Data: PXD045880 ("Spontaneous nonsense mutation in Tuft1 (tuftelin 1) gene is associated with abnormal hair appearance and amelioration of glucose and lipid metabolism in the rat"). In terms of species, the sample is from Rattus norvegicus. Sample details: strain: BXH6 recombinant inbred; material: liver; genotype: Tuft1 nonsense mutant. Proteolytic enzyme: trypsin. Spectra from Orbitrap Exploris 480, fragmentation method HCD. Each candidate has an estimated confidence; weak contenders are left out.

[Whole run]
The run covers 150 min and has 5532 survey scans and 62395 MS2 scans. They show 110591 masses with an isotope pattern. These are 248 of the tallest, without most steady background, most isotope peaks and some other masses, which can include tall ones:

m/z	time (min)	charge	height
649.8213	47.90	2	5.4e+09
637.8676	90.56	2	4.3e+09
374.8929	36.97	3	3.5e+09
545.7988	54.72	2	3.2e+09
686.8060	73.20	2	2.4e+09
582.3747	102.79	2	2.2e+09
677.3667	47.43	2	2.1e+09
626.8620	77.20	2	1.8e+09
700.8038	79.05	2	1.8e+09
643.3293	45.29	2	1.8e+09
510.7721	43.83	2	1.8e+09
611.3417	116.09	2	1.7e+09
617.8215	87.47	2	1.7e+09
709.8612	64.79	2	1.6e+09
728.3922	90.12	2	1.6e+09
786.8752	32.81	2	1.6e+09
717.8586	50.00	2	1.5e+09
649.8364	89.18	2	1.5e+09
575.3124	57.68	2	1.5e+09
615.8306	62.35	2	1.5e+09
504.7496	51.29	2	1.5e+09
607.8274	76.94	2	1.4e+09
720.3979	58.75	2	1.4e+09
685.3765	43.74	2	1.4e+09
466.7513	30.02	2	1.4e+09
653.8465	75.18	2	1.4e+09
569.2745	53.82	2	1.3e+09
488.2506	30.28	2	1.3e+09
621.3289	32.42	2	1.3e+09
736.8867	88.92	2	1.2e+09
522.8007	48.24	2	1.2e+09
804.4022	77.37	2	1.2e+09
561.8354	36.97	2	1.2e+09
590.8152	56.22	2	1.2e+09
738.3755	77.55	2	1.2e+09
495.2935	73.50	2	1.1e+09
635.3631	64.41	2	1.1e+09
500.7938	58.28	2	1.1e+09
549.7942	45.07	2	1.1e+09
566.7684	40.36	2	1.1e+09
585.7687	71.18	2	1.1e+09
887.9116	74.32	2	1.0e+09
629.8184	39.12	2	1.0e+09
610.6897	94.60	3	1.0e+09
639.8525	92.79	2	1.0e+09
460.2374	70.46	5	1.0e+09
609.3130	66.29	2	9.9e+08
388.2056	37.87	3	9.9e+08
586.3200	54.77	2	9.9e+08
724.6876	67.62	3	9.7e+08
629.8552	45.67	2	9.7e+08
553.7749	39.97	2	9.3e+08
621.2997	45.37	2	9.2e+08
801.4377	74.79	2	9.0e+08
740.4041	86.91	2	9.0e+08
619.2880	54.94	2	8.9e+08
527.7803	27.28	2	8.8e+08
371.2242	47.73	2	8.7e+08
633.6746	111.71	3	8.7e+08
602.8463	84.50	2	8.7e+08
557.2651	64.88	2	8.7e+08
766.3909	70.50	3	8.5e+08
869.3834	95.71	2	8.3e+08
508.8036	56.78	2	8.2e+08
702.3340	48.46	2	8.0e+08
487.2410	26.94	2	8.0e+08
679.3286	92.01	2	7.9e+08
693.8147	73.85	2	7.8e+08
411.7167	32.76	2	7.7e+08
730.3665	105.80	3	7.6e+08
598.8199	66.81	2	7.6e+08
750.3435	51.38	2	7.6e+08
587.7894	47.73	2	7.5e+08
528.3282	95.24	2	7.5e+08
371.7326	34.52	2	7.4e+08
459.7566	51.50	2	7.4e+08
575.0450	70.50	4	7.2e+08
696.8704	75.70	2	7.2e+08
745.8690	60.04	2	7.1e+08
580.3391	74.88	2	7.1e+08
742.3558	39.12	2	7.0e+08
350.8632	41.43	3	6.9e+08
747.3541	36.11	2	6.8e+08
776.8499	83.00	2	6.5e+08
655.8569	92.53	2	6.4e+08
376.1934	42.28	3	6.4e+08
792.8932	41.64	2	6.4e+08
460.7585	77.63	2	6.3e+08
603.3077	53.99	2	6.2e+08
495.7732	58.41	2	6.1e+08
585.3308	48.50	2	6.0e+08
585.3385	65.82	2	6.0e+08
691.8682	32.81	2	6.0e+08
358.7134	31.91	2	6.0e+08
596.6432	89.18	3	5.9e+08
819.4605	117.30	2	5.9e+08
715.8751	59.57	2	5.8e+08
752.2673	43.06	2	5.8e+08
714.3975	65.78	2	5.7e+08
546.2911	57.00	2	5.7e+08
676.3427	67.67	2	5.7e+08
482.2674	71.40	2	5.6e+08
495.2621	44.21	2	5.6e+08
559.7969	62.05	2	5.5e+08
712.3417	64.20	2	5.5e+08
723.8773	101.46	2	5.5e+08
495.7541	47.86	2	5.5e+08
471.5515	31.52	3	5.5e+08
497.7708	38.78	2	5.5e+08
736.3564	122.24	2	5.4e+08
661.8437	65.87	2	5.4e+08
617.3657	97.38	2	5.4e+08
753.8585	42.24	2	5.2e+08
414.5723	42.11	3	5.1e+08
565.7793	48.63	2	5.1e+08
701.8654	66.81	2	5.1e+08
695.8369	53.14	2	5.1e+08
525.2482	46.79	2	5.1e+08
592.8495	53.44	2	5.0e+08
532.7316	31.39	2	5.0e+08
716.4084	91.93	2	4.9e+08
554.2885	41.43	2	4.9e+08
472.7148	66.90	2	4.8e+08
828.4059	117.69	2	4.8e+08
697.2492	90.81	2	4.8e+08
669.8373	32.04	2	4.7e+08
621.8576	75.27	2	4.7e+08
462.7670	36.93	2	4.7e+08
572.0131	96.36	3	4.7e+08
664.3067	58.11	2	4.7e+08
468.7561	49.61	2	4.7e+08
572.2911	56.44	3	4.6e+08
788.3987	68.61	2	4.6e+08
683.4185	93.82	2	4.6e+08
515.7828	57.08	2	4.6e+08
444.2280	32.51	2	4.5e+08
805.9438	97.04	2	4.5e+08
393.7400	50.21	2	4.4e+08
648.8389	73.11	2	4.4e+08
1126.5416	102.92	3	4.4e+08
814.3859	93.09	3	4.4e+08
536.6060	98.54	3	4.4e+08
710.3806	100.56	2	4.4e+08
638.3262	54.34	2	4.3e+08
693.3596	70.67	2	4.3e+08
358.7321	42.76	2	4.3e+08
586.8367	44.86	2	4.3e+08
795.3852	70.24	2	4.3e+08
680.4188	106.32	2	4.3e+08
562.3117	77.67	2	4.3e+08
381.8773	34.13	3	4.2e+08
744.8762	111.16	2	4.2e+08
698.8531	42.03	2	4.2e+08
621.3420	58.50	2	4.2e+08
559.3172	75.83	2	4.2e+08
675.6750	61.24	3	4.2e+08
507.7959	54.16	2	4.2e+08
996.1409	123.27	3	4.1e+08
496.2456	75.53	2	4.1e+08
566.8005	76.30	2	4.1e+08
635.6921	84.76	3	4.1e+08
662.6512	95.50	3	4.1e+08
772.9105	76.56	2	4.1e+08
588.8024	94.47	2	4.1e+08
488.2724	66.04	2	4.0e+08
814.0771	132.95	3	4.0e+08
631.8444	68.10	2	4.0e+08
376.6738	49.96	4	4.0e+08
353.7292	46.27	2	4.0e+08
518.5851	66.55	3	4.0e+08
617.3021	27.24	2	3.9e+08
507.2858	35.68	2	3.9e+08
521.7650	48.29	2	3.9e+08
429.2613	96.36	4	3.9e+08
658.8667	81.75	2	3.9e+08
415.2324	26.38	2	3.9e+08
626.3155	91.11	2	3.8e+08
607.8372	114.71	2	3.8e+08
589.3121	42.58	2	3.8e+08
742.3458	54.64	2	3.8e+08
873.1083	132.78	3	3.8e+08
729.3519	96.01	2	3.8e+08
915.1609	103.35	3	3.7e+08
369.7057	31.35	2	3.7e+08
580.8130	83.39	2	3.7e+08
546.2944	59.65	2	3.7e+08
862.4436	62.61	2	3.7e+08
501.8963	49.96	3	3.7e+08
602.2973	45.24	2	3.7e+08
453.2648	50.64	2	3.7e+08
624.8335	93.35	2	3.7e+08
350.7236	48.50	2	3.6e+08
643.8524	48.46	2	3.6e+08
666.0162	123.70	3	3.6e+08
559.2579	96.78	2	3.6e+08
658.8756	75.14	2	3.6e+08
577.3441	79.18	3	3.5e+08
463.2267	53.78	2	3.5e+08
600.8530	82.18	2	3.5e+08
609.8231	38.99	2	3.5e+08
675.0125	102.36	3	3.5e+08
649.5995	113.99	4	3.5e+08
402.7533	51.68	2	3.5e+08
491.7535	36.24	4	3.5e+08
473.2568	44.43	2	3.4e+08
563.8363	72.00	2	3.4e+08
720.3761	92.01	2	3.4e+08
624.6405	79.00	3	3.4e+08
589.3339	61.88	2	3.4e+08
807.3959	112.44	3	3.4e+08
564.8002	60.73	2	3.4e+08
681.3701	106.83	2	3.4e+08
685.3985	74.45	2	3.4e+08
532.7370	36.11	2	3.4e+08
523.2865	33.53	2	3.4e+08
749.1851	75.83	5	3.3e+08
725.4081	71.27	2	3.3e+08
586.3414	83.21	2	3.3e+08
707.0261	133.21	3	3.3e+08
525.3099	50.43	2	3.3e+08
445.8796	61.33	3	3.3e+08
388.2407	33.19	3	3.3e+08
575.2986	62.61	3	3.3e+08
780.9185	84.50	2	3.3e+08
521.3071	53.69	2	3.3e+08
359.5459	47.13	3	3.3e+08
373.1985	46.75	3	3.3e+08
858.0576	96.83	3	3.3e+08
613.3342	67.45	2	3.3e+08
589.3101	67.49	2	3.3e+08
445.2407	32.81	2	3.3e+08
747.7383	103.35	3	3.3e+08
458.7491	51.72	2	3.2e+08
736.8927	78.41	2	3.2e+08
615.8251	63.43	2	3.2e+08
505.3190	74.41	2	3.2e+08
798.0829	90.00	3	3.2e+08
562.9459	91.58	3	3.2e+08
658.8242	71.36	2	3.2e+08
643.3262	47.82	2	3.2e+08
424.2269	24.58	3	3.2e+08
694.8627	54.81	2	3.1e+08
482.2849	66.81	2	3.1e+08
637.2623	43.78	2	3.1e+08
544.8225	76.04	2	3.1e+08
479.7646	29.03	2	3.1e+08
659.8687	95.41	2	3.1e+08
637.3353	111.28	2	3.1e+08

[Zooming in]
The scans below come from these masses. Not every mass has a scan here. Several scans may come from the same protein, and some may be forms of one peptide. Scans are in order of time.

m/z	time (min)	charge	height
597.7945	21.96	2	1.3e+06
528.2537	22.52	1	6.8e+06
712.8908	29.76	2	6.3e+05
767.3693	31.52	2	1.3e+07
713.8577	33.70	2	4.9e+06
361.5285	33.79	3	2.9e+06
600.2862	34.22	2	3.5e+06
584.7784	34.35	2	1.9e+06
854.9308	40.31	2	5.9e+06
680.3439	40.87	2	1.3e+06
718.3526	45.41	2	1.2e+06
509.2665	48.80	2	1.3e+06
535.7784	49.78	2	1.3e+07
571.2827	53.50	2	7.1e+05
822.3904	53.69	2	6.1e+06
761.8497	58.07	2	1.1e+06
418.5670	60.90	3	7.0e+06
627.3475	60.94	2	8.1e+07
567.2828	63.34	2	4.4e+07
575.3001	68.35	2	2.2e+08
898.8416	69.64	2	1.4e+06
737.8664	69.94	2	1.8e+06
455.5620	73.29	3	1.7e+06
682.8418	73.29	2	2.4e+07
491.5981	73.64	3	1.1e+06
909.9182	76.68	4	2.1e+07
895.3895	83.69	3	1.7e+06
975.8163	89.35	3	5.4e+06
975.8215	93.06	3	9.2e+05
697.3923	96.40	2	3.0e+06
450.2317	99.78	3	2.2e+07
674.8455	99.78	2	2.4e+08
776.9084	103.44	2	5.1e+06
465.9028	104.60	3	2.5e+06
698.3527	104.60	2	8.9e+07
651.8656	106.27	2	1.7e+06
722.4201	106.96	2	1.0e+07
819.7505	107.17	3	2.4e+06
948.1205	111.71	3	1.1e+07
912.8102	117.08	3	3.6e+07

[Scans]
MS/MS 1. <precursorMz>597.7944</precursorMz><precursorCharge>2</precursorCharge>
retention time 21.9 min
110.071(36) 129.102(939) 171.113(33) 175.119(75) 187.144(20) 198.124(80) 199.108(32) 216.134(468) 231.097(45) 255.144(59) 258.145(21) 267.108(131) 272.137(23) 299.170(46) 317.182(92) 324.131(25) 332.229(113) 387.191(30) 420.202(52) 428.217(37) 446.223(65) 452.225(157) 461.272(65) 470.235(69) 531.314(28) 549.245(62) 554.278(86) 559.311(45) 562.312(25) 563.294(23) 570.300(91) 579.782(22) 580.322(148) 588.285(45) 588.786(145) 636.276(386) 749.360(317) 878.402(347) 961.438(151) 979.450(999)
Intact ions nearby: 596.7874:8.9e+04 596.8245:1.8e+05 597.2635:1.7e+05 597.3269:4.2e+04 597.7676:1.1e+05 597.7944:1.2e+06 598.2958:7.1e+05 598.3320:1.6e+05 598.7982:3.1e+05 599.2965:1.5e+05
Matched peaks:
m/z 175.119: y1
m/z 420.202: y3
m/z 549.245: y4
m/z 636.276: y5
m/z 749.360: y6
m/z 878.402: y7
m/z 979.450: y8
m/z 554.278: y9^2+
m/z 216.134: b2
m/z 317.182: b3
m/z 446.223: b4
m/z 559.311: b5
m/z 272.137: y2-NH3
m/z 961.438: y8-H2O
m/z 198.124: b2-H2O
m/z 199.108: b2-NH3
m/z 299.170: b3-H2O
m/z 428.217: b4-H2O
m/z 531.314: a5
m/z 588.786: prec-H2O^2+
m/z 231.097: TE internal
Interpretation: SKTEISEMNR [confident]

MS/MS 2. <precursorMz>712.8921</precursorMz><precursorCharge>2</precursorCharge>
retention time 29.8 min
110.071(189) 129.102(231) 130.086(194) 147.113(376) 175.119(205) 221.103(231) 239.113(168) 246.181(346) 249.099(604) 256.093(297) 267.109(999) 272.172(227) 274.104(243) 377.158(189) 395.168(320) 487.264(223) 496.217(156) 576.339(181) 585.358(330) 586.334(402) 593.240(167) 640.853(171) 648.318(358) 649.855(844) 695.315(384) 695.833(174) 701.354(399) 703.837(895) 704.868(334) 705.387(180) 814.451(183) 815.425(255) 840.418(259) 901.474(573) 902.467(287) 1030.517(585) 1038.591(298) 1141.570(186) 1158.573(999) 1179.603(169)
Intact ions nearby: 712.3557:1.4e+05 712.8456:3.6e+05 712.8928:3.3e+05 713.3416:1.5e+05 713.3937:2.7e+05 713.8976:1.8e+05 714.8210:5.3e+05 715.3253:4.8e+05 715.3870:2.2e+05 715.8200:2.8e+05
Matched peaks:
m/z 147.113: y1
m/z 246.181: y2
m/z 585.358: y5
m/z 1038.591: y9
m/z 576.339: y10^2+
m/z 274.104: b3
m/z 840.418: b8
m/z 1179.603: b11
m/z 129.102: y1-H2O
m/z 130.086: y1-NH3
m/z 256.093: b3-H2O
m/z 110.071: imm H
Interpretation: DSALSTHKPIEVK [fairly confident]

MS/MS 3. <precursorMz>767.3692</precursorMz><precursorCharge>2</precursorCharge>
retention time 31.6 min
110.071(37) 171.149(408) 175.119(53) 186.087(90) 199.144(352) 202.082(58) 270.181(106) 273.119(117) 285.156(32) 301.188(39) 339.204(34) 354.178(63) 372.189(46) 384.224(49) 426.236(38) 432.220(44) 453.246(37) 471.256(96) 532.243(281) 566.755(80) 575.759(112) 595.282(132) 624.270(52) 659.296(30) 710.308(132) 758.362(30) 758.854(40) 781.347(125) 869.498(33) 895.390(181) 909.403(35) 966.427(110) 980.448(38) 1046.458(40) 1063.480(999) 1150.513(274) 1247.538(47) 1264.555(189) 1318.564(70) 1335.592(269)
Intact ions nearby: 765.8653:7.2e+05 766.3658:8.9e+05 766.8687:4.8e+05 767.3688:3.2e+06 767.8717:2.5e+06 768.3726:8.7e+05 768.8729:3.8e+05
Matched peaks:
m/z 175.119: y1
m/z 432.220: y3
m/z 595.282: y4
m/z 710.308: y5
m/z 781.347: y6
m/z 895.390: y7
m/z 966.427: y8
m/z 1063.480: y9
m/z 532.243: y9^2+
m/z 1150.513: y10
m/z 575.759: y10^2+
m/z 1264.555: y11
m/z 1335.592: y12
m/z 199.144: b2
m/z 270.181: b3
m/z 384.224: b4
m/z 471.256: b5
m/z 1046.458: y9-NH3
m/z 566.755: y10-H2O^2+
m/z 1247.538: y11-NH3
m/z 624.270: y11-NH3^2+
m/z 1318.564: y12-NH3
m/z 659.296: y12-H2O^2+
m/z 453.246: b5-H2O
m/z 171.149: a2
m/z 758.362: prec-H2O^2+
m/z 758.854: prec-NH3^2+
m/z 186.087: AN internal
m/z 202.082: NS internal
m/z 273.119: ANS internal
m/z 285.156: VAN internal
m/z 354.178: PANA internal
m/z 372.189: VANS internal
Interpretation: VVANSPANADYQER [confident]

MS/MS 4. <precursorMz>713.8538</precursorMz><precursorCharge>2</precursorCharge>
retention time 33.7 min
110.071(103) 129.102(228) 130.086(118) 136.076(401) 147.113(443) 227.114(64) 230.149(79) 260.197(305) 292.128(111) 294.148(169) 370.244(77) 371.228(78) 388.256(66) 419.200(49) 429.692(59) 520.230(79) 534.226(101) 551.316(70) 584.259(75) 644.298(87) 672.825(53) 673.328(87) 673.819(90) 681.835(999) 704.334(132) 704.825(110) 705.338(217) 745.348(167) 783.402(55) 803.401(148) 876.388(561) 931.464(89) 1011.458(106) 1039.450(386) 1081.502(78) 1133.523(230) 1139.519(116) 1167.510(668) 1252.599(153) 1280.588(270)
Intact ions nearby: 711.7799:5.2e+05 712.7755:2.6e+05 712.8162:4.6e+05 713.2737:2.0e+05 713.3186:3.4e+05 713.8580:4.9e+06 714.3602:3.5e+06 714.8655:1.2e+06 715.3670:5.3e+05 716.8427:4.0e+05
Matched peaks:
m/z 147.113: y1
m/z 260.197: y2
m/z 388.256: y3
m/z 551.316: y4
m/z 783.402: y6
m/z 644.298: b6
m/z 745.348: b7
m/z 876.388: b8
m/z 1039.450: b9
m/z 520.230: b9^2+
m/z 1167.510: b10
m/z 584.259: b10^2+
m/z 1280.588: b11
m/z 129.102: y1-H2O
m/z 130.086: y1-NH3
m/z 370.244: y3-H2O
m/z 371.228: y3-NH3
m/z 227.114: b2-NH3
m/z 429.692: b8-H2O^2+
m/z 1011.458: a9
m/z 1139.519: a10
m/z 1252.599: a11
m/z 705.338: prec-NH3^2+
m/z 292.128: YQ internal
m/z 136.076: imm Y
Interpretation: SRAEAETMYQIK [confident]
Probable co-eluting peptide: RFDDAVVQSDM[Oxidation]K (2+, m/z 713.84): y2 294.148, b3 419.200, b4 534.226, b6 704.334, b7 803.401, b8 931.464, b10 1133.523

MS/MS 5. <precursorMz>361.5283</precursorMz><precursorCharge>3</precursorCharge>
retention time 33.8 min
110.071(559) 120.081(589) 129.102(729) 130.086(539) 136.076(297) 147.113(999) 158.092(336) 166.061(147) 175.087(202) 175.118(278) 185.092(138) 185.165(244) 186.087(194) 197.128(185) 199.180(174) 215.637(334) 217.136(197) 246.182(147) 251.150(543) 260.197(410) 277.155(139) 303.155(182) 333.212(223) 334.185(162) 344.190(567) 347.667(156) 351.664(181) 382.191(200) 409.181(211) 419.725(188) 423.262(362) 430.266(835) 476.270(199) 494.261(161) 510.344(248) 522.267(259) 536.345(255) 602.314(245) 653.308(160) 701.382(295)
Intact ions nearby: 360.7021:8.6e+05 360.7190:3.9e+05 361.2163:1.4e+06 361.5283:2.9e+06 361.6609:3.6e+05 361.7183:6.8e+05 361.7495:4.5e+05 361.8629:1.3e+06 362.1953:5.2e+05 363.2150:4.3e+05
Matched peaks:
m/z 147.113: y1
m/z 246.182: y2
m/z 333.212: y3
m/z 430.266: y4
m/z 215.637: y4^2+
m/z 602.314: y6
m/z 701.382: y7
m/z 419.725: y8^2+
m/z 476.270: y9^2+
m/z 382.191: b3
m/z 653.308: b6
m/z 129.102: y1-H2O
m/z 130.086: y1-NH3
m/z 217.136: a2
m/z 185.092: PS internal
m/z 251.150: LH internal
m/z 409.181: HVGD internal
m/z 110.071: imm H
Interpretation: MLHVGDPSVK [confident]

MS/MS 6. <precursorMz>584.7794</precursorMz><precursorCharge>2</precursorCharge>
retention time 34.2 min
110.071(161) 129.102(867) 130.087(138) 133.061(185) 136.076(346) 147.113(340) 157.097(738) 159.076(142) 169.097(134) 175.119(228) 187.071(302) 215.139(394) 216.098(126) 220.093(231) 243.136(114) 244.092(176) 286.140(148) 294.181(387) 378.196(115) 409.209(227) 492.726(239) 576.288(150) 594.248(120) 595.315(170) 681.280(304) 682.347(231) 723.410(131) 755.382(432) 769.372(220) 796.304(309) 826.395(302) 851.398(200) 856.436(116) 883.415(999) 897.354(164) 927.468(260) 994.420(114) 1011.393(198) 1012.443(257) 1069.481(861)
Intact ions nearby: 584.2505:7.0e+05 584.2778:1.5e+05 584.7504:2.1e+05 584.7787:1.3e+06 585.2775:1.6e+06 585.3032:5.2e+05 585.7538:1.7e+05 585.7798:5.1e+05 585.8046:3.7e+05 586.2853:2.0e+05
Matched peaks:
m/z 147.113: y1
m/z 294.181: y2
m/z 409.209: y3
m/z 595.315: y5
m/z 682.347: y6
m/z 769.372: y7
m/z 826.395: y8
m/z 883.415: y9
m/z 1069.481: y11
m/z 157.097: b2
m/z 286.140: b3
m/z 130.087: y1-NH3
m/z 129.102: a2
m/z 159.076: GE-CO internal
m/z 187.071: GE internal
m/z 244.092: GEG internal
Interpretation: VGEGGSSSVDFK [confident]
Probable co-eluting peptide: GVNTDSGNVC[Methylthio]R (2+, m/z 584.25): y1 175.119, y5 594.248, y6 681.280, y7 796.304, y8 897.354, y9 1011.393

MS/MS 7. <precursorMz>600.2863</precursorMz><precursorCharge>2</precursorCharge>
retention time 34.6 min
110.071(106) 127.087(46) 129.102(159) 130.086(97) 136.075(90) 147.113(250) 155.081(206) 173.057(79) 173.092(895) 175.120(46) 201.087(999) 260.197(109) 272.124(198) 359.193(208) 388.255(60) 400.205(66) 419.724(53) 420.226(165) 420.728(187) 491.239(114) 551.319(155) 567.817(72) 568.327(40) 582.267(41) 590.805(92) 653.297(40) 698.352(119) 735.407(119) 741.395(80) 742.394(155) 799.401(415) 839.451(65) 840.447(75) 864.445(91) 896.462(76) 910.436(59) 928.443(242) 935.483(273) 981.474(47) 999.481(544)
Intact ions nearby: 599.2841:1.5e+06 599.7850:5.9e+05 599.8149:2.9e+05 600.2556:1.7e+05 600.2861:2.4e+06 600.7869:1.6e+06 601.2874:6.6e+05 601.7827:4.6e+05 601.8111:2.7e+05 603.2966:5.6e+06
Relative to scan 4, the neutral mass is about 227.13 Da lighter. Shared peaks include scan 4's y1, y2, y3 and y4.
Matched peaks:
m/z 147.113: y1
m/z 260.197: y2
m/z 388.255: y3
m/z 551.319: y4
m/z 698.352: y5
m/z 799.401: y6
m/z 400.205: y6^2+
m/z 928.443: y7
m/z 999.481: y8
m/z 201.087: b2
m/z 272.124: b3
m/z 129.102: y1-H2O
m/z 130.086: y1-NH3
m/z 735.407: y6-CH4SO
m/z 864.445: y7-CH4SO
m/z 910.436: y7-H2O
m/z 935.483: y8-CH4SO
m/z 981.474: y8-H2O
m/z 491.239: y8-H2O^2+
m/z 173.092: a2
m/z 136.075: imm Y
Interpretation: AEAETM[Oxidation]YQIK [confident]

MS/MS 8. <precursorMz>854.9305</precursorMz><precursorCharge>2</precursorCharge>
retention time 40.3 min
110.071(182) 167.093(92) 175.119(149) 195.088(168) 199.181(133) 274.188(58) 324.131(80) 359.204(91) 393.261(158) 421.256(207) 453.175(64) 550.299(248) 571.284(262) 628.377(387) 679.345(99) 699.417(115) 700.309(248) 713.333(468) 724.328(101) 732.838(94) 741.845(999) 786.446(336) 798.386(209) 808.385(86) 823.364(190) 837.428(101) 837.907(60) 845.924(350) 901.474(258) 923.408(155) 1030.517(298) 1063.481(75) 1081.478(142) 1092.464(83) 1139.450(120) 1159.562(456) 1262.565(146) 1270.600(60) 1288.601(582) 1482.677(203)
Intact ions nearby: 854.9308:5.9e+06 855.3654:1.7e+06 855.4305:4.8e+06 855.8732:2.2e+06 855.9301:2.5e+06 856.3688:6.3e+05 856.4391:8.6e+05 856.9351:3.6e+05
Matched peaks:
m/z 175.119: y1
m/z 274.188: y2
m/z 628.377: y6
m/z 699.417: y7
m/z 786.446: y8
m/z 901.474: y9
m/z 1030.517: y10
m/z 1159.562: y11
m/z 1288.601: y12
m/z 713.333: y13^2+
m/z 1482.677: y14
m/z 741.845: y14^2+
m/z 798.386: y15^2+
m/z 421.256: b4
m/z 550.299: b5
m/z 679.345: b6
m/z 808.385: b7
m/z 923.408: b8
m/z 1081.478: b10
m/z 571.284: y11-H2O^2+
m/z 1270.600: y12-H2O
m/z 732.838: y14-H2O^2+
m/z 199.181: a2
m/z 393.261: a4
m/z 845.924: prec-H2O^2+
m/z 167.093: GH-CO internal
m/z 195.088: GH internal
m/z 324.131: GHE internal
m/z 453.175: GHEE internal
m/z 110.071: imm H
Interpretation: LIGHEEEDSAPTGVVR [confident]
Probable co-eluting peptide: M[Oxidation]YHGIQDYDPDSPR (2+, m/z 855.36): y3 359.204, y9 1092.464, b9 1139.450, y11 1262.565

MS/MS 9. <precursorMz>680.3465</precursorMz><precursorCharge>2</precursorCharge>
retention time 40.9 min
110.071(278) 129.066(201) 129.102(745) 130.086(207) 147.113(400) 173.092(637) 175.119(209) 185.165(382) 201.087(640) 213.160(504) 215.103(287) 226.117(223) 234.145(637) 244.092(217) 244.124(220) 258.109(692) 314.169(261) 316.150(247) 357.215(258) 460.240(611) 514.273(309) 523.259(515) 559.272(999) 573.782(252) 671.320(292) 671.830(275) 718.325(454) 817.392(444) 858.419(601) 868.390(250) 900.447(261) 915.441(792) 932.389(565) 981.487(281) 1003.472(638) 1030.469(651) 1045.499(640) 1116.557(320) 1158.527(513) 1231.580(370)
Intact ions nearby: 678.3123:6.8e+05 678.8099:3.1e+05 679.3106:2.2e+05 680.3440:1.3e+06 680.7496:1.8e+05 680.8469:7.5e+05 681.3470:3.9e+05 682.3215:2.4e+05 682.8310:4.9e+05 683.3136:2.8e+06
Matched peaks:
m/z 147.113: y1
m/z 234.145: y2
m/z 460.240: y4
m/z 718.325: y6
m/z 817.392: y7
m/z 1003.472: y8
m/z 1116.557: y9
m/z 1231.580: y10
m/z 357.215: b3
m/z 900.447: b7
m/z 129.102: y1-H2O
m/z 130.086: y1-NH3
m/z 226.117: b2-H2O
m/z 671.830: prec-NH3^2+
Interpretation: KDIWVEEPESK [confident]

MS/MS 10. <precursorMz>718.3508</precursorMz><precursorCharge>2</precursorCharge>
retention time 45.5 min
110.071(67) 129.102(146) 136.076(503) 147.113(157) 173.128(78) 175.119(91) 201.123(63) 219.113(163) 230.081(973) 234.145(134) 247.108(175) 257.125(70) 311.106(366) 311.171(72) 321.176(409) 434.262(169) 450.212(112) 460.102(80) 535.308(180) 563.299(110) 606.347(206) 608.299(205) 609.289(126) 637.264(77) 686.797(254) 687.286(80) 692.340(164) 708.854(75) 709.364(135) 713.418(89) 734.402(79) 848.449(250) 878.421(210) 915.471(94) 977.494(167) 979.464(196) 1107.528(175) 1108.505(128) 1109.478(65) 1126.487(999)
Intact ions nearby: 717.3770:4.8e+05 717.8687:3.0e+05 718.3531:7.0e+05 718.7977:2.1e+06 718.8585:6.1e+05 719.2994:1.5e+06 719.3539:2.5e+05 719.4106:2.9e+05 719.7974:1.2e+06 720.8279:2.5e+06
Matched peaks:
m/z 175.119: y1
m/z 450.212: y3
m/z 563.299: y4
m/z 692.340: y5
m/z 878.421: y6
m/z 979.464: y7
m/z 1107.528: y8
m/z 201.123: b2
m/z 915.471: y7-CH4SO
m/z 609.289: y9-H2O^2+
m/z 311.171: b3-H2O
m/z 173.128: a2
Interpretation: VTQQTWEIM[Oxidation]QR [confident]

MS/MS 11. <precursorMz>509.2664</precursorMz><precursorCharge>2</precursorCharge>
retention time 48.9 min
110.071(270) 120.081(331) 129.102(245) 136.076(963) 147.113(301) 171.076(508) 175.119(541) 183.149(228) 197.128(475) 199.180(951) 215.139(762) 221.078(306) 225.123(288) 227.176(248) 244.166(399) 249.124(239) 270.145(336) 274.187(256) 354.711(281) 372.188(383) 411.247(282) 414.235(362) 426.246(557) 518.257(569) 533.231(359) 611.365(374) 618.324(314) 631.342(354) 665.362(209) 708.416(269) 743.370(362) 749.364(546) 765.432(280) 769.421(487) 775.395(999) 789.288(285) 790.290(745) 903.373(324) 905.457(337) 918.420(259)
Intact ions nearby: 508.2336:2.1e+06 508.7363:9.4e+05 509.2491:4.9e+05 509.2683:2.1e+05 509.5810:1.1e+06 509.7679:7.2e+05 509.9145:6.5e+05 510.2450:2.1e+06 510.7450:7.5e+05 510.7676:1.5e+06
Matched peaks:
m/z 175.119: y1
m/z 274.187: y2
m/z 518.257: y4
m/z 631.342: y5
m/z 775.395: y7
m/z 225.123: b2-H2O
m/z 215.139: a2
Interpretation: ELGSLDEVR [confident]

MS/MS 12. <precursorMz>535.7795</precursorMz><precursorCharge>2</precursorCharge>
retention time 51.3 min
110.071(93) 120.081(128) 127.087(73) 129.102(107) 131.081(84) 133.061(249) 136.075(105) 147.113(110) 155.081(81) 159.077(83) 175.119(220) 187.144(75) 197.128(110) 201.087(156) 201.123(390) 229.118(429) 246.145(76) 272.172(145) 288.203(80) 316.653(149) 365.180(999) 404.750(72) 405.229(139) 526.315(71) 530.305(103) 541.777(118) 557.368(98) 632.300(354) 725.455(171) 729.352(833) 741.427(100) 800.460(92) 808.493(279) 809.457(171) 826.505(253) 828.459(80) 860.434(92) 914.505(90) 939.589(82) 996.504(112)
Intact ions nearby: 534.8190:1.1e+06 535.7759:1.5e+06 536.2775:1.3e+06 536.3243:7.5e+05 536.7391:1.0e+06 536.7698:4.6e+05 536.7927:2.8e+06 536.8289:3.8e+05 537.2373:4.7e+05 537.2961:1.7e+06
Matched peaks:
m/z 175.119: y1
m/z 632.300: y6
m/z 316.653: y6^2+
m/z 729.352: y7
m/z 365.180: y7^2+
m/z 229.118: b2
m/z 201.123: a2
m/z 127.087: PG-CO internal
m/z 155.081: PG internal
Interpretation: DLLPPGDTSR [fairly confident]

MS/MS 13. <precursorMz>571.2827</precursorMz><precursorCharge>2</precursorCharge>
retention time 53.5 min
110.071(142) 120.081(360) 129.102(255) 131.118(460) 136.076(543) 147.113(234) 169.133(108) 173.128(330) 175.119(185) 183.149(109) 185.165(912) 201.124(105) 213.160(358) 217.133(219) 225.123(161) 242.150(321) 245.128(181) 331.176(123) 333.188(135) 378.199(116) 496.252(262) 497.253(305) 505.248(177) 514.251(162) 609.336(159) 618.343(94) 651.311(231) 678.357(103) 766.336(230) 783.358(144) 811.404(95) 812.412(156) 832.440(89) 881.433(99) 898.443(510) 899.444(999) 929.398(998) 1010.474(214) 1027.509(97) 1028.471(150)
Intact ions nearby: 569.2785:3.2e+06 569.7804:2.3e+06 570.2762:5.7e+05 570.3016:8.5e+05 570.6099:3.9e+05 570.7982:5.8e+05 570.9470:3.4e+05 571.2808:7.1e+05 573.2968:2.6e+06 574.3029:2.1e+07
Matched peaks:
m/z 147.113: y1
m/z 378.199: y4
m/z 651.311: y6
m/z 766.336: y7
m/z 929.398: y8
m/z 1028.471: y9
m/z 213.160: b2
m/z 129.102: y1-H2O
m/z 185.165: a2
m/z 136.076: imm Y
Interpretation: LVYDSWSSGK [confident]

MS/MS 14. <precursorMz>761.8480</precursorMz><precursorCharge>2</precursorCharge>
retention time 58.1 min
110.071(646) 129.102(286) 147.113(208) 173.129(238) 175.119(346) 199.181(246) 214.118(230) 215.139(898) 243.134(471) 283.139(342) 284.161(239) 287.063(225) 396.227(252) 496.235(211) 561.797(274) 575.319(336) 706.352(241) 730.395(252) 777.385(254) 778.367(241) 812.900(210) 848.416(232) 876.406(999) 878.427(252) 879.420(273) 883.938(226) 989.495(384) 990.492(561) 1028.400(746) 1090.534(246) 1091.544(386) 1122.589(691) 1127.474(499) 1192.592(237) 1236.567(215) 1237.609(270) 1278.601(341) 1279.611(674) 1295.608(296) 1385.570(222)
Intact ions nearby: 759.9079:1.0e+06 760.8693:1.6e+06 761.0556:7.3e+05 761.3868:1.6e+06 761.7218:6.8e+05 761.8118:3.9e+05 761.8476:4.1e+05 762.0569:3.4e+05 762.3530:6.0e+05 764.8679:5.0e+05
Matched peaks:
m/z 147.113: y1
m/z 778.367: y8
m/z 879.420: y9
m/z 1028.400: y10
m/z 1127.474: y11
m/z 283.139: b3
m/z 396.227: b4
m/z 129.102: y1-H2O
Interpretation: GPQLVC[Methylthio]TGSDDGTVK [fairly confident]

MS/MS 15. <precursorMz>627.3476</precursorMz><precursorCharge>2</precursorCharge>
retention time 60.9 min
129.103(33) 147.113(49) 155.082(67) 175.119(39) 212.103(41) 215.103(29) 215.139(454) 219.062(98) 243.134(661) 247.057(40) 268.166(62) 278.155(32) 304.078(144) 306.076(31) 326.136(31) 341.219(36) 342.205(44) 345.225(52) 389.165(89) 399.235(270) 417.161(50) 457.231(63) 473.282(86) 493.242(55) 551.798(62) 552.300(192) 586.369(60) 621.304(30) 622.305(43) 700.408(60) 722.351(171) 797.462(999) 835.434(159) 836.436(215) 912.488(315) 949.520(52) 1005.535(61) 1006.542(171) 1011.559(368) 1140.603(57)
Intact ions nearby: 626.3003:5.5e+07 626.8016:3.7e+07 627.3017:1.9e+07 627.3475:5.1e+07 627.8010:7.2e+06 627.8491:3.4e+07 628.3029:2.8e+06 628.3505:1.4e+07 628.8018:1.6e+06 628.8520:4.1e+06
Matched peaks:
m/z 175.119: y1
m/z 345.225: y3
m/z 473.282: y4
m/z 586.369: y5
m/z 700.408: y6
m/z 797.462: y7
m/z 399.235: y7^2+
m/z 912.488: y8
m/z 1011.559: y9
m/z 1140.603: y10
m/z 243.134: b2
m/z 342.205: b3
m/z 457.231: b4
m/z 215.139: a2
m/z 212.103: PN internal
m/z 215.103: VD internal
Interpretation: LEVDPNIQAVR [confident]

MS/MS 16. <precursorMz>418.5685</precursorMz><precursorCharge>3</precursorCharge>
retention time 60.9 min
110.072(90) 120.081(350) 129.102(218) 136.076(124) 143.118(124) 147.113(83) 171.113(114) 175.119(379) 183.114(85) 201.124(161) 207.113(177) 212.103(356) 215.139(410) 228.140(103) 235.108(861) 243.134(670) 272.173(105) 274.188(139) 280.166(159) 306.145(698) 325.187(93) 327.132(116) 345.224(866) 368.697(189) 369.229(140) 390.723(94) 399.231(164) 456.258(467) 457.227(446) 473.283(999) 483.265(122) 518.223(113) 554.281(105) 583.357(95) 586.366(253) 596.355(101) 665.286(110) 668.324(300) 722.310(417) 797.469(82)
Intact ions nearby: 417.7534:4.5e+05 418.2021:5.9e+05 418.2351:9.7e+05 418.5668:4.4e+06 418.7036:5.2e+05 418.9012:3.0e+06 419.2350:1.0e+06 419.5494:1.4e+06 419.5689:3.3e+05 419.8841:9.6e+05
The same neutral mass as scan 15, in a different charge state and at about the same time. The peaks in common include scan 15's b2, b4, y1, y3, y4, y5, y7 and y7^2+.
Matched peaks:
m/z 175.119: y1
m/z 274.188: y2
m/z 345.224: y3
m/z 473.283: y4
m/z 586.366: y5
m/z 797.469: y7
m/z 399.231: y7^2+
m/z 243.134: b2
m/z 457.227: b4
m/z 554.281: b5
m/z 668.324: b6
m/z 456.258: y4-NH3
m/z 390.723: y7-NH3^2+
m/z 215.139: a2
m/z 143.118: AV-CO internal
m/z 171.113: AV internal
m/z 212.103: PN internal
m/z 325.187: PNI internal
m/z 327.132: DPN internal
Interpretation: LEVDPNIQAVR [confident]

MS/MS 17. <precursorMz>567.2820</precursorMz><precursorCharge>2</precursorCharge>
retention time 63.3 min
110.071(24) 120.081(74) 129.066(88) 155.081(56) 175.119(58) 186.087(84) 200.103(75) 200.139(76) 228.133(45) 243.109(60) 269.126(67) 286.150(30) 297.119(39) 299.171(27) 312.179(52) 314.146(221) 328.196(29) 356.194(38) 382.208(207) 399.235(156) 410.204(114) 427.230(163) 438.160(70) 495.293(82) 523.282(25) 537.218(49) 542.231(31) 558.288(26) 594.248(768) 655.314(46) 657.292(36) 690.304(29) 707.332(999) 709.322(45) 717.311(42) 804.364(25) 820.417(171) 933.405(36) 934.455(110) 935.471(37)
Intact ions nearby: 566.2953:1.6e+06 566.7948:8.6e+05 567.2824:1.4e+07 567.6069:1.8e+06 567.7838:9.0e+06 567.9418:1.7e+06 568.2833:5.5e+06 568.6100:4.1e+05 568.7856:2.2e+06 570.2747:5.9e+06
Matched peaks:
m/z 175.119: y1
m/z 438.160: y3
m/z 594.248: y5
m/z 707.332: y6
m/z 820.417: y7
m/z 934.455: y8
m/z 129.066: b2
m/z 200.103: b3
m/z 314.146: b4
m/z 427.230: b5
m/z 690.304: y6-NH3
m/z 297.119: b4-NH3
m/z 410.204: b5-NH3
m/z 523.282: b6-NH3
m/z 286.150: a4
m/z 399.235: a5
m/z 186.087: AN internal
m/z 200.139: NI-CO internal
m/z 228.133: NI internal
m/z 243.109: GAN internal
m/z 299.171: ANI internal
m/z 356.194: GANI internal
Interpretation: AGANIIGVNC[Methylthio]R [confident]

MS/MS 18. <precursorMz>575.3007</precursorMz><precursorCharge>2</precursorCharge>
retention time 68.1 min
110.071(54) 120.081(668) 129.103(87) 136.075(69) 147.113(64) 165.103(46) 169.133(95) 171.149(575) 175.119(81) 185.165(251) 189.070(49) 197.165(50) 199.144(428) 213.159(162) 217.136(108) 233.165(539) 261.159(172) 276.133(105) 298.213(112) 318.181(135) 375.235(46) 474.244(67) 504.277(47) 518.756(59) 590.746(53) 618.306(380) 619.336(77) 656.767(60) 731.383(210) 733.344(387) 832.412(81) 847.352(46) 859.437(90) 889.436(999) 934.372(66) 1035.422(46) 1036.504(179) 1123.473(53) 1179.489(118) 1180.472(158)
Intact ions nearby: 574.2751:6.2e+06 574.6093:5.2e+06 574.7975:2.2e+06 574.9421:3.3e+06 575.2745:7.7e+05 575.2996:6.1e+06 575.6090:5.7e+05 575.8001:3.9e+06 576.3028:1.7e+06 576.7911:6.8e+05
Matched peaks:
m/z 175.119: y1
m/z 375.235: y3
m/z 504.277: y4
m/z 733.344: y6
m/z 832.412: y7
m/z 889.436: y8
m/z 1036.504: y9
m/z 518.756: y9^2+
m/z 261.159: b2
m/z 318.181: b3
m/z 233.165: a2
m/z 120.081: imm F
Interpretation: LFGVDNESLR [confident]

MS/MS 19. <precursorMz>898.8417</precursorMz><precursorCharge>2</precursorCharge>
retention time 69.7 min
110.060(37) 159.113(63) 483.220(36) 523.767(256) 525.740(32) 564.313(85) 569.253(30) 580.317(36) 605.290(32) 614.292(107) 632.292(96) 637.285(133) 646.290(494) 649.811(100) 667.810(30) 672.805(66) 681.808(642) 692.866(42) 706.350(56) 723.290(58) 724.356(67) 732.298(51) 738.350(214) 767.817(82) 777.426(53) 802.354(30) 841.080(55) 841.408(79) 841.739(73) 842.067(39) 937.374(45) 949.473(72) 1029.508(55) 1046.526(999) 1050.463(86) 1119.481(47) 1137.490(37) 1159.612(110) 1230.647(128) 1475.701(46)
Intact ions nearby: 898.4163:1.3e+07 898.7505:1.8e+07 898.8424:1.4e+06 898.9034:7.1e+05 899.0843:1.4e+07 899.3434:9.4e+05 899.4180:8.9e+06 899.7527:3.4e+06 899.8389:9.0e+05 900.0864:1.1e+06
Matched peaks:
m/z 723.290: y13^2+
Interpretation: TTC[Methylthio]SSSEEDDC[Methylthio]ISLSK [tentative]

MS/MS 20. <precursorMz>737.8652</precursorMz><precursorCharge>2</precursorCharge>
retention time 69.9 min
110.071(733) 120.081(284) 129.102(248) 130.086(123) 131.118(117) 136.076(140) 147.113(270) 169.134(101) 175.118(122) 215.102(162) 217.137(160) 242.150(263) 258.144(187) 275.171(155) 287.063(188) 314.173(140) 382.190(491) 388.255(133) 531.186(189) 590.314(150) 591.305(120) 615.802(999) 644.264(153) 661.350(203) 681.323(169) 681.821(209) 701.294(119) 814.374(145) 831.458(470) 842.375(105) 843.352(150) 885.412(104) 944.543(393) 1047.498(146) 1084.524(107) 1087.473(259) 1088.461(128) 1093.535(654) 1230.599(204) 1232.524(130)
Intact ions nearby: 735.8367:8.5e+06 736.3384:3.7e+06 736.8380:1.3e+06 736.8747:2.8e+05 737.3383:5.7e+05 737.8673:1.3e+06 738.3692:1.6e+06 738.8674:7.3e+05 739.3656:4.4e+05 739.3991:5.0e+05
Matched peaks:
m/z 147.113: y1
m/z 275.171: y2
m/z 388.255: y3
m/z 590.314: y5
m/z 661.350: y6
m/z 831.458: y8
m/z 944.543: y9
m/z 1093.535: y10
m/z 1230.599: y11
m/z 615.802: y11^2+
m/z 681.323: y12^2+
m/z 382.190: b3
m/z 531.186: b4
m/z 644.264: b5
m/z 701.294: b6
m/z 814.374: b7
m/z 885.412: b8
m/z 1087.473: b10
m/z 129.102: y1-H2O
m/z 130.086: y1-NH3
m/z 258.144: y2-NH3
m/z 217.137: a2
m/z 242.150: IQ internal
m/z 287.063: HC[Methylthio] internal
m/z 110.071: imm H
m/z 681.821: y12^2+ 13C
Interpretation: IMHC[Methylthio]LGLASDIQK [confident]

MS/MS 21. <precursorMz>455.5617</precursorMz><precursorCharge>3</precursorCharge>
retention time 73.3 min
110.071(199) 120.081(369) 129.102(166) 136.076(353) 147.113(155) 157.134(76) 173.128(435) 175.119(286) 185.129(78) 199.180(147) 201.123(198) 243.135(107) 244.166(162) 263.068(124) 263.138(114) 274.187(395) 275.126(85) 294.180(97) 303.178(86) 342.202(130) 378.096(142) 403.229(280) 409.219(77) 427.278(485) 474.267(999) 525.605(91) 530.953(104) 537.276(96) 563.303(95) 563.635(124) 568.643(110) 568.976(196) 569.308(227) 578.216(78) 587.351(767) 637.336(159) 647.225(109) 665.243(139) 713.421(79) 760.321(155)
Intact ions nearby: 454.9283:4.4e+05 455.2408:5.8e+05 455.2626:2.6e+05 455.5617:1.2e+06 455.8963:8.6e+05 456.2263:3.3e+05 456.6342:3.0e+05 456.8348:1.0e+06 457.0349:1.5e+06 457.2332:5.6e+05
Matched peaks:
m/z 175.119: y1
m/z 274.187: y2
m/z 403.229: y3
m/z 474.267: y4
m/z 587.351: y5
m/z 294.180: y5^2+
m/z 201.123: b2
m/z 578.216: b5
m/z 665.243: b6
m/z 760.321: b7-H2O
m/z 173.128: a2
m/z 157.134: IA-CO internal
m/z 185.129: IA internal
m/z 263.068: DM[Oxidation] internal
m/z 378.096: DM[Oxidation]D internal
Interpretation: SLDM[Oxidation]DSIIAEVR [confident]

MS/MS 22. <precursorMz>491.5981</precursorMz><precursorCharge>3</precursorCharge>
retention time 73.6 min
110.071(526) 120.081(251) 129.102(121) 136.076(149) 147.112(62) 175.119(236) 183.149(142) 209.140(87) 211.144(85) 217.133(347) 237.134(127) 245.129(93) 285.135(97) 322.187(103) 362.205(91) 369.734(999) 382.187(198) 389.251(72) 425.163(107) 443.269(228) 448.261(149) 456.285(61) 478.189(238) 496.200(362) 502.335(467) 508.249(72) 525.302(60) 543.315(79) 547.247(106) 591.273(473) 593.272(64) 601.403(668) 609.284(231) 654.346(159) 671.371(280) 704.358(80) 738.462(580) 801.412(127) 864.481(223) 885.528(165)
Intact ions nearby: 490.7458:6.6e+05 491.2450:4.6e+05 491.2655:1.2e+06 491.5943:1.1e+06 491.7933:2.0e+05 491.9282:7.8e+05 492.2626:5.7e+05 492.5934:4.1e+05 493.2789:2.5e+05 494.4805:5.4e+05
Matched peaks: no assignments
Interpretation: no reliable match

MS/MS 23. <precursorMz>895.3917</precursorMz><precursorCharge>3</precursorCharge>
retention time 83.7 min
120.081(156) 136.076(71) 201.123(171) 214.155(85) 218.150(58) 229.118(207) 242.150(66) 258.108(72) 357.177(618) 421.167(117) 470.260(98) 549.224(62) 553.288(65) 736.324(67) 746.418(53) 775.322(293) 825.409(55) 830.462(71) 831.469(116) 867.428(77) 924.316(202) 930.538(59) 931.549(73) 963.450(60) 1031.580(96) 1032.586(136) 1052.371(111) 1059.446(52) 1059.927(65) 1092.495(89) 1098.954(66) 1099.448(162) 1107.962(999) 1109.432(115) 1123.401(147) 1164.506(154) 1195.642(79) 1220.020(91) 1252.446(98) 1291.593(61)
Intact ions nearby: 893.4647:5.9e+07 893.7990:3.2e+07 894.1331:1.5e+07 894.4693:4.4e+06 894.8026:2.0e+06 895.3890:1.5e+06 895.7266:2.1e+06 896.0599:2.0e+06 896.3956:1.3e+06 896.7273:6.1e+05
Matched peaks:
m/z 421.167: y3
m/z 549.224: y4
m/z 775.322: y6
m/z 924.316: y7
m/z 1052.371: y8
m/z 1123.401: y9
m/z 1252.446: y10
m/z 1059.446: y18^2+
m/z 1107.962: y19^2+
m/z 1164.506: y20^2+
m/z 229.118: b2
m/z 357.177: b3
m/z 470.260: b4
m/z 1098.954: y19-H2O^2+
m/z 1099.448: y19-NH3^2+
m/z 1220.020: y21-NH3^2+
m/z 201.123: a2
m/z 214.155: QL-CO internal
m/z 242.150: QL internal
m/z 258.108: EQ internal
Interpretation: VEQLPSGLEHDNLEAQC[Methylthio]PEQPC[Methylthio]R [confident]

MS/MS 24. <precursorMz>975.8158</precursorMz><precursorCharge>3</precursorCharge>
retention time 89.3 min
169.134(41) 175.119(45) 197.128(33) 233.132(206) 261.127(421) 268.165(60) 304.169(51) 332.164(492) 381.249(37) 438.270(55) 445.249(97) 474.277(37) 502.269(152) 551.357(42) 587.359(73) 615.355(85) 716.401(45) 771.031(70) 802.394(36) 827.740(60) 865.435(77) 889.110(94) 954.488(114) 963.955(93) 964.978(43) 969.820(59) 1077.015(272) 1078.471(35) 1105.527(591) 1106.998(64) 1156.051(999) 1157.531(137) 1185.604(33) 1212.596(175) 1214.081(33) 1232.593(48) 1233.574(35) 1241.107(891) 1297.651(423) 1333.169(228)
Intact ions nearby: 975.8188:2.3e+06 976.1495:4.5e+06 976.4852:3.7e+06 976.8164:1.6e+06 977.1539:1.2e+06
Matched peaks:
m/z 175.119: y1
m/z 1185.604: y11
m/z 802.394: y14^2+
m/z 963.955: y17^2+
m/z 1077.015: y19^2+
m/z 1105.527: y20^2+
m/z 1156.051: y21^2+
m/z 1212.596: y22^2+
m/z 1241.107: y23^2+
m/z 1297.651: y24^2+
m/z 1333.169: y25^2+
m/z 889.110: y25^3+
m/z 261.127: b2
m/z 332.164: b3
m/z 445.249: b4
m/z 502.269: b5
m/z 615.355: b6
m/z 716.401: b7
m/z 1233.574: b23^2+
m/z 1232.593: y23-NH3^2+
m/z 197.128: b2-CH4SO
m/z 268.165: b3-CH4SO
m/z 381.249: b4-CH4SO
m/z 438.270: b5-CH4SO
m/z 551.357: b6-CH4SO
m/z 233.132: a2
m/z 304.169: a3
m/z 474.277: a5
m/z 587.359: a6
m/z 954.488: prec-CH4SO^3+
m/z 969.820: prec-H2O^3+
Interpretation: M[Oxidation]LALGITGPEGHELC[Methylthio]RPEAVEAEATLR [fairly confident]

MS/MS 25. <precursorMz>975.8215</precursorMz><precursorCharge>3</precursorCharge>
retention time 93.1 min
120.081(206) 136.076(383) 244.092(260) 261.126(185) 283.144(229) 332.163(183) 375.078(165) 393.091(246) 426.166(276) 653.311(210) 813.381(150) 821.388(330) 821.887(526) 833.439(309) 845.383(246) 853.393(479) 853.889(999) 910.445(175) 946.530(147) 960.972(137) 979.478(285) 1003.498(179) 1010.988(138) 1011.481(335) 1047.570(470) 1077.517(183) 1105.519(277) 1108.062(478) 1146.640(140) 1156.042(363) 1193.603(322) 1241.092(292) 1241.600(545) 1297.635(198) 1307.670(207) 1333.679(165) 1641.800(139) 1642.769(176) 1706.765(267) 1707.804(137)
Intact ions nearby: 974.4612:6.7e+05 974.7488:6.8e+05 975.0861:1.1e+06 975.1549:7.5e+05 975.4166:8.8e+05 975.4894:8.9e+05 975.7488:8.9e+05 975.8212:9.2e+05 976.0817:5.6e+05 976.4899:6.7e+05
The same precursor as scan 24, but 4 min later. Shared peaks include that scan's b2, b3, y20^2+, y21^2+, y23^2+ and y24^2+.
Matched peaks:
m/z 1105.519: y20^2+
m/z 1156.042: y21^2+
m/z 1241.092: y23^2+
m/z 1297.635: y24^2+
m/z 261.126: b2
m/z 332.163: b3
m/z 1193.603: b12
m/z 1241.600: y23^2+ 13C
Interpretation: M[Oxidation]LALGITGPEGHELC[Methylthio]RPEAVEAEATLR [tentative]

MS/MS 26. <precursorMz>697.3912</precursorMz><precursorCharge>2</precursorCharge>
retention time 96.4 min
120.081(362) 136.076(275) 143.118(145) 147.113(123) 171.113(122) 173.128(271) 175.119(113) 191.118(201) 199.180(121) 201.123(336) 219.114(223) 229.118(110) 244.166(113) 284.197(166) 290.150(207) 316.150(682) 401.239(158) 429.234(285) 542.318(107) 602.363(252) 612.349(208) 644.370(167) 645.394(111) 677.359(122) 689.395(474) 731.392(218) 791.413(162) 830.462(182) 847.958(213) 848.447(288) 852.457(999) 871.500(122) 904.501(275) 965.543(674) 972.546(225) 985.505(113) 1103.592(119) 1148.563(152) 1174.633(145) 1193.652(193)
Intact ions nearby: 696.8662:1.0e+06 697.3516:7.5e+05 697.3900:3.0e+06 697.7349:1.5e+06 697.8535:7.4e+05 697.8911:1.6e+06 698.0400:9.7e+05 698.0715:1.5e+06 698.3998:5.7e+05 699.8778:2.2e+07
Matched peaks:
m/z 147.113: y1
m/z 965.543: y9
m/z 1193.652: y11
m/z 201.123: b2
m/z 316.150: b3
m/z 429.234: b4
m/z 173.128: a2
m/z 401.239: a4
Interpretation: SIDIAHTNLKPGK [leaning]

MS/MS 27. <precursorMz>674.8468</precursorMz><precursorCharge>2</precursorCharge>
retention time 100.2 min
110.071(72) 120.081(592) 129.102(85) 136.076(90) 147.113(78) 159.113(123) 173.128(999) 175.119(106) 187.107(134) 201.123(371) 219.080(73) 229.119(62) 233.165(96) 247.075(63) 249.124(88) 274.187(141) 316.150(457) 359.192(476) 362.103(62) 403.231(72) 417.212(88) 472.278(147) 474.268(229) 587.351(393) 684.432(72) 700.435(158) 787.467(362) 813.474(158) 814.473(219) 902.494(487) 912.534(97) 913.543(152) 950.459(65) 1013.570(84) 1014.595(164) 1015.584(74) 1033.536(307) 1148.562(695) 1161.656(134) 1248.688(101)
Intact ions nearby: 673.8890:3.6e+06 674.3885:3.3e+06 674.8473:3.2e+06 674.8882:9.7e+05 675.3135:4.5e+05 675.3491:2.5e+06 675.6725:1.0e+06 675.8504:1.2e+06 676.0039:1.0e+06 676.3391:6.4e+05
Against scan 21, this peptide measures about 15.98 Da lighter. The peaks in common include that scan's b2, y1, y2, y3, y4 and y5.
Matched peaks:
m/z 175.119: y1
m/z 274.187: y2
m/z 403.231: y3
m/z 474.268: y4
m/z 587.351: y5
m/z 700.435: y6
m/z 787.467: y7
m/z 902.494: y8
m/z 1033.536: y9
m/z 1148.562: y10
m/z 201.123: b2
m/z 316.150: b3
m/z 173.128: a2
m/z 219.080: DM-CO internal
m/z 229.119: LD internal
m/z 247.075: DM internal
m/z 362.103: DMD internal
Interpretation: SLDMDSIIAEVR [confident]
Probable co-eluting peptide: VSFTVEVLLPDK (2+, m/z 673.89): y1 147.113, b2 187.107, y3 359.192, y4 472.278, y6 684.432, y7 813.474, y8 912.534

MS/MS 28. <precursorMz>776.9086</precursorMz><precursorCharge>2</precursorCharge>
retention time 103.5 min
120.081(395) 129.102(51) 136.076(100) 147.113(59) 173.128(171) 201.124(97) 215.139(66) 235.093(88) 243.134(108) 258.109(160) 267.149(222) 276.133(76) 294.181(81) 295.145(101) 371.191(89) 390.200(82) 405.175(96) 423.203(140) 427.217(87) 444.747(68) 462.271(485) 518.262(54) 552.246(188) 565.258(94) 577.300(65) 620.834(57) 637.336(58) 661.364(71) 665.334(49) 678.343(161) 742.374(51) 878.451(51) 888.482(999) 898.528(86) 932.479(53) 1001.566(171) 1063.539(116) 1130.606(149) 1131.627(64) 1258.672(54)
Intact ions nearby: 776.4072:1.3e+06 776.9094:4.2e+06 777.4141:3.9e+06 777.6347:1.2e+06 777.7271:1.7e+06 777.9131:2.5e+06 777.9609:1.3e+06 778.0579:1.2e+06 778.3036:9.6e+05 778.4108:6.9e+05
Matched peaks:
m/z 147.113: y1
m/z 294.181: y2
m/z 462.271: y4
m/z 577.300: y5
m/z 888.482: y8
m/z 444.747: y8^2+
m/z 1001.566: y9
m/z 1130.606: y10
m/z 1258.672: y11
m/z 295.145: b2
m/z 423.203: b3
m/z 552.246: b4
m/z 665.334: b5
m/z 129.102: y1-H2O
m/z 620.834: y11-H2O^2+
m/z 267.149: a2
m/z 637.336: a5
m/z 215.139: TL internal
m/z 243.134: EL internal
m/z 258.109: QE internal
m/z 276.133: FQ internal
m/z 371.191: QEL internal
m/z 405.175: FQE internal
m/z 427.217: PTLD internal
m/z 518.262: FQEL internal
m/z 120.081: imm F
Interpretation: FFQELPTLDPAFK [confident]

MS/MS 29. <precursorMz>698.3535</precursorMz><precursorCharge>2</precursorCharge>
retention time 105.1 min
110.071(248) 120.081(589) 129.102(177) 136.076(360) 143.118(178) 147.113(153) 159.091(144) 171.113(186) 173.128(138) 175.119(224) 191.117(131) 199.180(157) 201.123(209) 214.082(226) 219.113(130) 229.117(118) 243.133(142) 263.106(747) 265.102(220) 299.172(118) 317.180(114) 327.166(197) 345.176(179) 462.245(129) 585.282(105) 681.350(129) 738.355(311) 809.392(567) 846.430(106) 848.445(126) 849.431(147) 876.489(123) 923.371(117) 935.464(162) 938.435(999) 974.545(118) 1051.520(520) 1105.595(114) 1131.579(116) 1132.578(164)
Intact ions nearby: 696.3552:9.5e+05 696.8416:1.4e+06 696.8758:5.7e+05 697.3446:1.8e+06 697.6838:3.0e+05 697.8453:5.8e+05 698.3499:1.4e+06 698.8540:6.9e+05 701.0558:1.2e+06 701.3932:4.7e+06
Matched peaks:
m/z 175.119: y1
m/z 462.245: y3
m/z 738.355: y5
m/z 809.392: y6
m/z 938.435: y7
m/z 1051.520: y8
m/z 345.176: b4
m/z 214.082: b3-H2O
m/z 327.166: b4-H2O
m/z 317.180: a4
m/z 173.128: SL-CO internal
m/z 191.117: AF-CO internal
m/z 201.123: SL internal
m/z 219.113: AF internal
m/z 243.133: IE internal
m/z 120.081: imm F
m/z 159.091: imm W
Interpretation: GSSLIEAFETWR [confident]

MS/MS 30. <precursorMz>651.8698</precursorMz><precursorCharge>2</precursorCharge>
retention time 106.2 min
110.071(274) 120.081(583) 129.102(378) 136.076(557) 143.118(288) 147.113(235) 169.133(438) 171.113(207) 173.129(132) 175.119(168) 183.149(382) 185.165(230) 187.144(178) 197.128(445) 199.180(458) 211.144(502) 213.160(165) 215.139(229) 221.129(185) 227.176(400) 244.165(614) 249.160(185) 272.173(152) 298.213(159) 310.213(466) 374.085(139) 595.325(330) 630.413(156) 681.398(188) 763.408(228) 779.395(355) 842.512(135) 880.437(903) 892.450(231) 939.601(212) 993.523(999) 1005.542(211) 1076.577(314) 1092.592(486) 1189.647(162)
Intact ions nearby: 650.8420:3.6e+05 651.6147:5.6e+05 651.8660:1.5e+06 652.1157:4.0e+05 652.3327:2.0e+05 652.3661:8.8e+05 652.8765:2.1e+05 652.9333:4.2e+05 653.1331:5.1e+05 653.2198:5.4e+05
Matched peaks:
m/z 175.119: y1
m/z 779.395: y6
m/z 880.437: y7
m/z 993.523: y8
m/z 1092.592: y9
m/z 1189.647: y10
m/z 595.325: y10^2+
m/z 211.144: b2
m/z 310.213: b3
m/z 183.149: a2
Interpretation: LPVLTC[Methylthio]TLQLR [confident]

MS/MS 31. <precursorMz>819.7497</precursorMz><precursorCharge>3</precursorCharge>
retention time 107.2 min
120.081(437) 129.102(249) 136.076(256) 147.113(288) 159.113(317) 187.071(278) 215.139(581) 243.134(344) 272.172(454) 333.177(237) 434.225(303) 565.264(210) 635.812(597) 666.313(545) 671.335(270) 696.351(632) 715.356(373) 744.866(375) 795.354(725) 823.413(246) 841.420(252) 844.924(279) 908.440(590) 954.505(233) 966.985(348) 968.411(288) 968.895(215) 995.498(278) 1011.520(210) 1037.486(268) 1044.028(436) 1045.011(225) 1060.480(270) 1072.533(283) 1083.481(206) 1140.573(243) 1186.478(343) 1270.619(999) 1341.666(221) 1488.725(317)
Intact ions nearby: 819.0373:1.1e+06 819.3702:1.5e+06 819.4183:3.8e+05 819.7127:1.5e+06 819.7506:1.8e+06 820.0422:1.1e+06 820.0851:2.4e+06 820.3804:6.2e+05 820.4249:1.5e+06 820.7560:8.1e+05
Matched peaks:
m/z 272.172: y2
m/z 1060.480: y9
m/z 1270.619: y11
m/z 635.812: y11^2+
m/z 1341.666: y12
m/z 671.335: y12^2+
m/z 1488.725: y13
m/z 744.866: y13^2+
m/z 844.924: y15^2+
m/z 966.985: y17^2+
m/z 995.498: y18^2+
m/z 1044.028: y19^2+
m/z 1072.533: y20^2+
m/z 715.356: y20^3+
m/z 243.134: b2
m/z 215.139: a2
m/z 120.081: imm F
Interpretation: ELAGPGPFTVFAPLSSSFNHEPR [confident]

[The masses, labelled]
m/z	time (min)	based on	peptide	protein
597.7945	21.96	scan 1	SKTEISEMNR	Krt8 (or a close relative)
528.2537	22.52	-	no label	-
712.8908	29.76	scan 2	DSALSTHKPIEVK	Ldb3
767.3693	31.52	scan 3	VVANSPANADYQER	Ldb3
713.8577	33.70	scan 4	SRAEAETMYQIK	Krt8 (or a close relative)
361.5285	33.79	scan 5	MLHVGDPSVK	Pkp2
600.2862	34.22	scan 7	AEAETM[Oxidation]YQIK	Krt8 (or a close relative)
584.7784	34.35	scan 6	VGEGGSSSVDFK	Huwe1
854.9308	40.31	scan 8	LIGHEEEDSAPTGVVR	Igtp
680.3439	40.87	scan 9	KDIWVEEPESK	Maoa
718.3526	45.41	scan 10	VTQQTWEIM[Oxidation]QR	Gsdmd
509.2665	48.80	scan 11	ELGSLDEVR	Blvra
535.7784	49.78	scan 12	DLLPPGDTSR	Dpys
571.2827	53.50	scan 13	LVYDSWSSGK	Crym
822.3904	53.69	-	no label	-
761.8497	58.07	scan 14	GPQLVC[Methylthio]TGSDDGTVK	Snrnp40
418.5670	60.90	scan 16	LEVDPNIQAVR	Krt8 (or a close relative)
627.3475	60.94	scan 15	LEVDPNIQAVR	Krt8 (or a close relative)
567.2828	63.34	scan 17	AGANIIGVNC[Methylthio]R	Bhmt2
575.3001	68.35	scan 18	LFGVDNESLR	Igtp
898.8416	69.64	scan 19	TTC[Methylthio]SSSEEDDC[Methylthio]ISLSK (uncertain)	Mtfr1l, if the peptide is right
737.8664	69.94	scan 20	IMHC[Methylthio]LGLASDIQK	Blvra
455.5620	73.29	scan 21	SLDM[Oxidation]DSIIAEVR	Krt8 (or a close relative)
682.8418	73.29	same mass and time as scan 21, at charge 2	SLDM[Oxidation]DSIIAEVR	Krt8 (or a close relative)
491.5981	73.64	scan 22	no label	-
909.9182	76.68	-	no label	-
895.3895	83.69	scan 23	VEQLPSGLEHDNLEAQC[Methylthio]PEQPC[Methylthio]R	Pdxdc1
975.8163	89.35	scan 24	M[Oxidation]LALGITGPEGHELC[Methylthio]RPEAVEAEATLR	Dpys
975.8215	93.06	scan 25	M[Oxidation]LALGITGPEGHELC[Methylthio]RPEAVEAEATLR (uncertain)	Dpys, if the peptide is right
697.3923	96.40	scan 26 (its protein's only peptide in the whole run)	SIDIAHTNLKPGK (uncertain)	Asah2, if the peptide is right (rests on one peptide)
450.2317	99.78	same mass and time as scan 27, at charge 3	SLDMDSIIAEVR	Krt8 (or a close relative)
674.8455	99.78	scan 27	SLDMDSIIAEVR	Krt8 (or a close relative)
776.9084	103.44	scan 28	FFQELPTLDPAFK	Pdxdc1
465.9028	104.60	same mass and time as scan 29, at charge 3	GSSLIEAFETWR	Dpys
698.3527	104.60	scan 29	GSSLIEAFETWR	Dpys
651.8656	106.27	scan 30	LPVLTC[Methylthio]TLQLR	Pdxdc1
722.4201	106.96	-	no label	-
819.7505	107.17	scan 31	ELAGPGPFTVFAPLSSSFNHEPR	Stab2
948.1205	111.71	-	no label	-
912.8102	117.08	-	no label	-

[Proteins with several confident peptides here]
- Scans 1, 4, 7, 15, 16, 21 and 27: 5 peptides of Keratin, type II cytoskeletal 8 (Krt8, Q10758). These scans cover residues 78-88, 253-264, 274-285 and 303-312 of its 483 residues.
- Scans 2 and 3: 2 peptides of LIM domain binding 3 (Ldb3, A0A0G2JYM0). These scans cover residues 153-166 and 174-186 of its 729 residues.
- Scans 8 and 18: 2 peptides of Ac2-233 (Igtp, Q7TPJ1). These scans cover residues 615-630 and 829-838 of its 1431 residues.
- Scans 11 and 20: 2 peptides of Biliverdin reductase A (Blvra, P46844). These scans cover residues 46-54 and 277-289 of its 295 residues.
- Scans 12, 24 and 29: 3 peptides of Dihydropyrimidinase (Dpys, Q63150). These scans cover residues 38-47, 107-118 and 206-232 of its 519 residues. Scan 25 may belong here too.
- Scans 23, 28 and 30: 3 peptides of Pyridoxal-dependent decarboxylase domain-containing protein 1 (Pdxdc1, A0A1W2Q6L1). These scans cover residues 431-443, 523-533 and 769-791 of its 820 residues.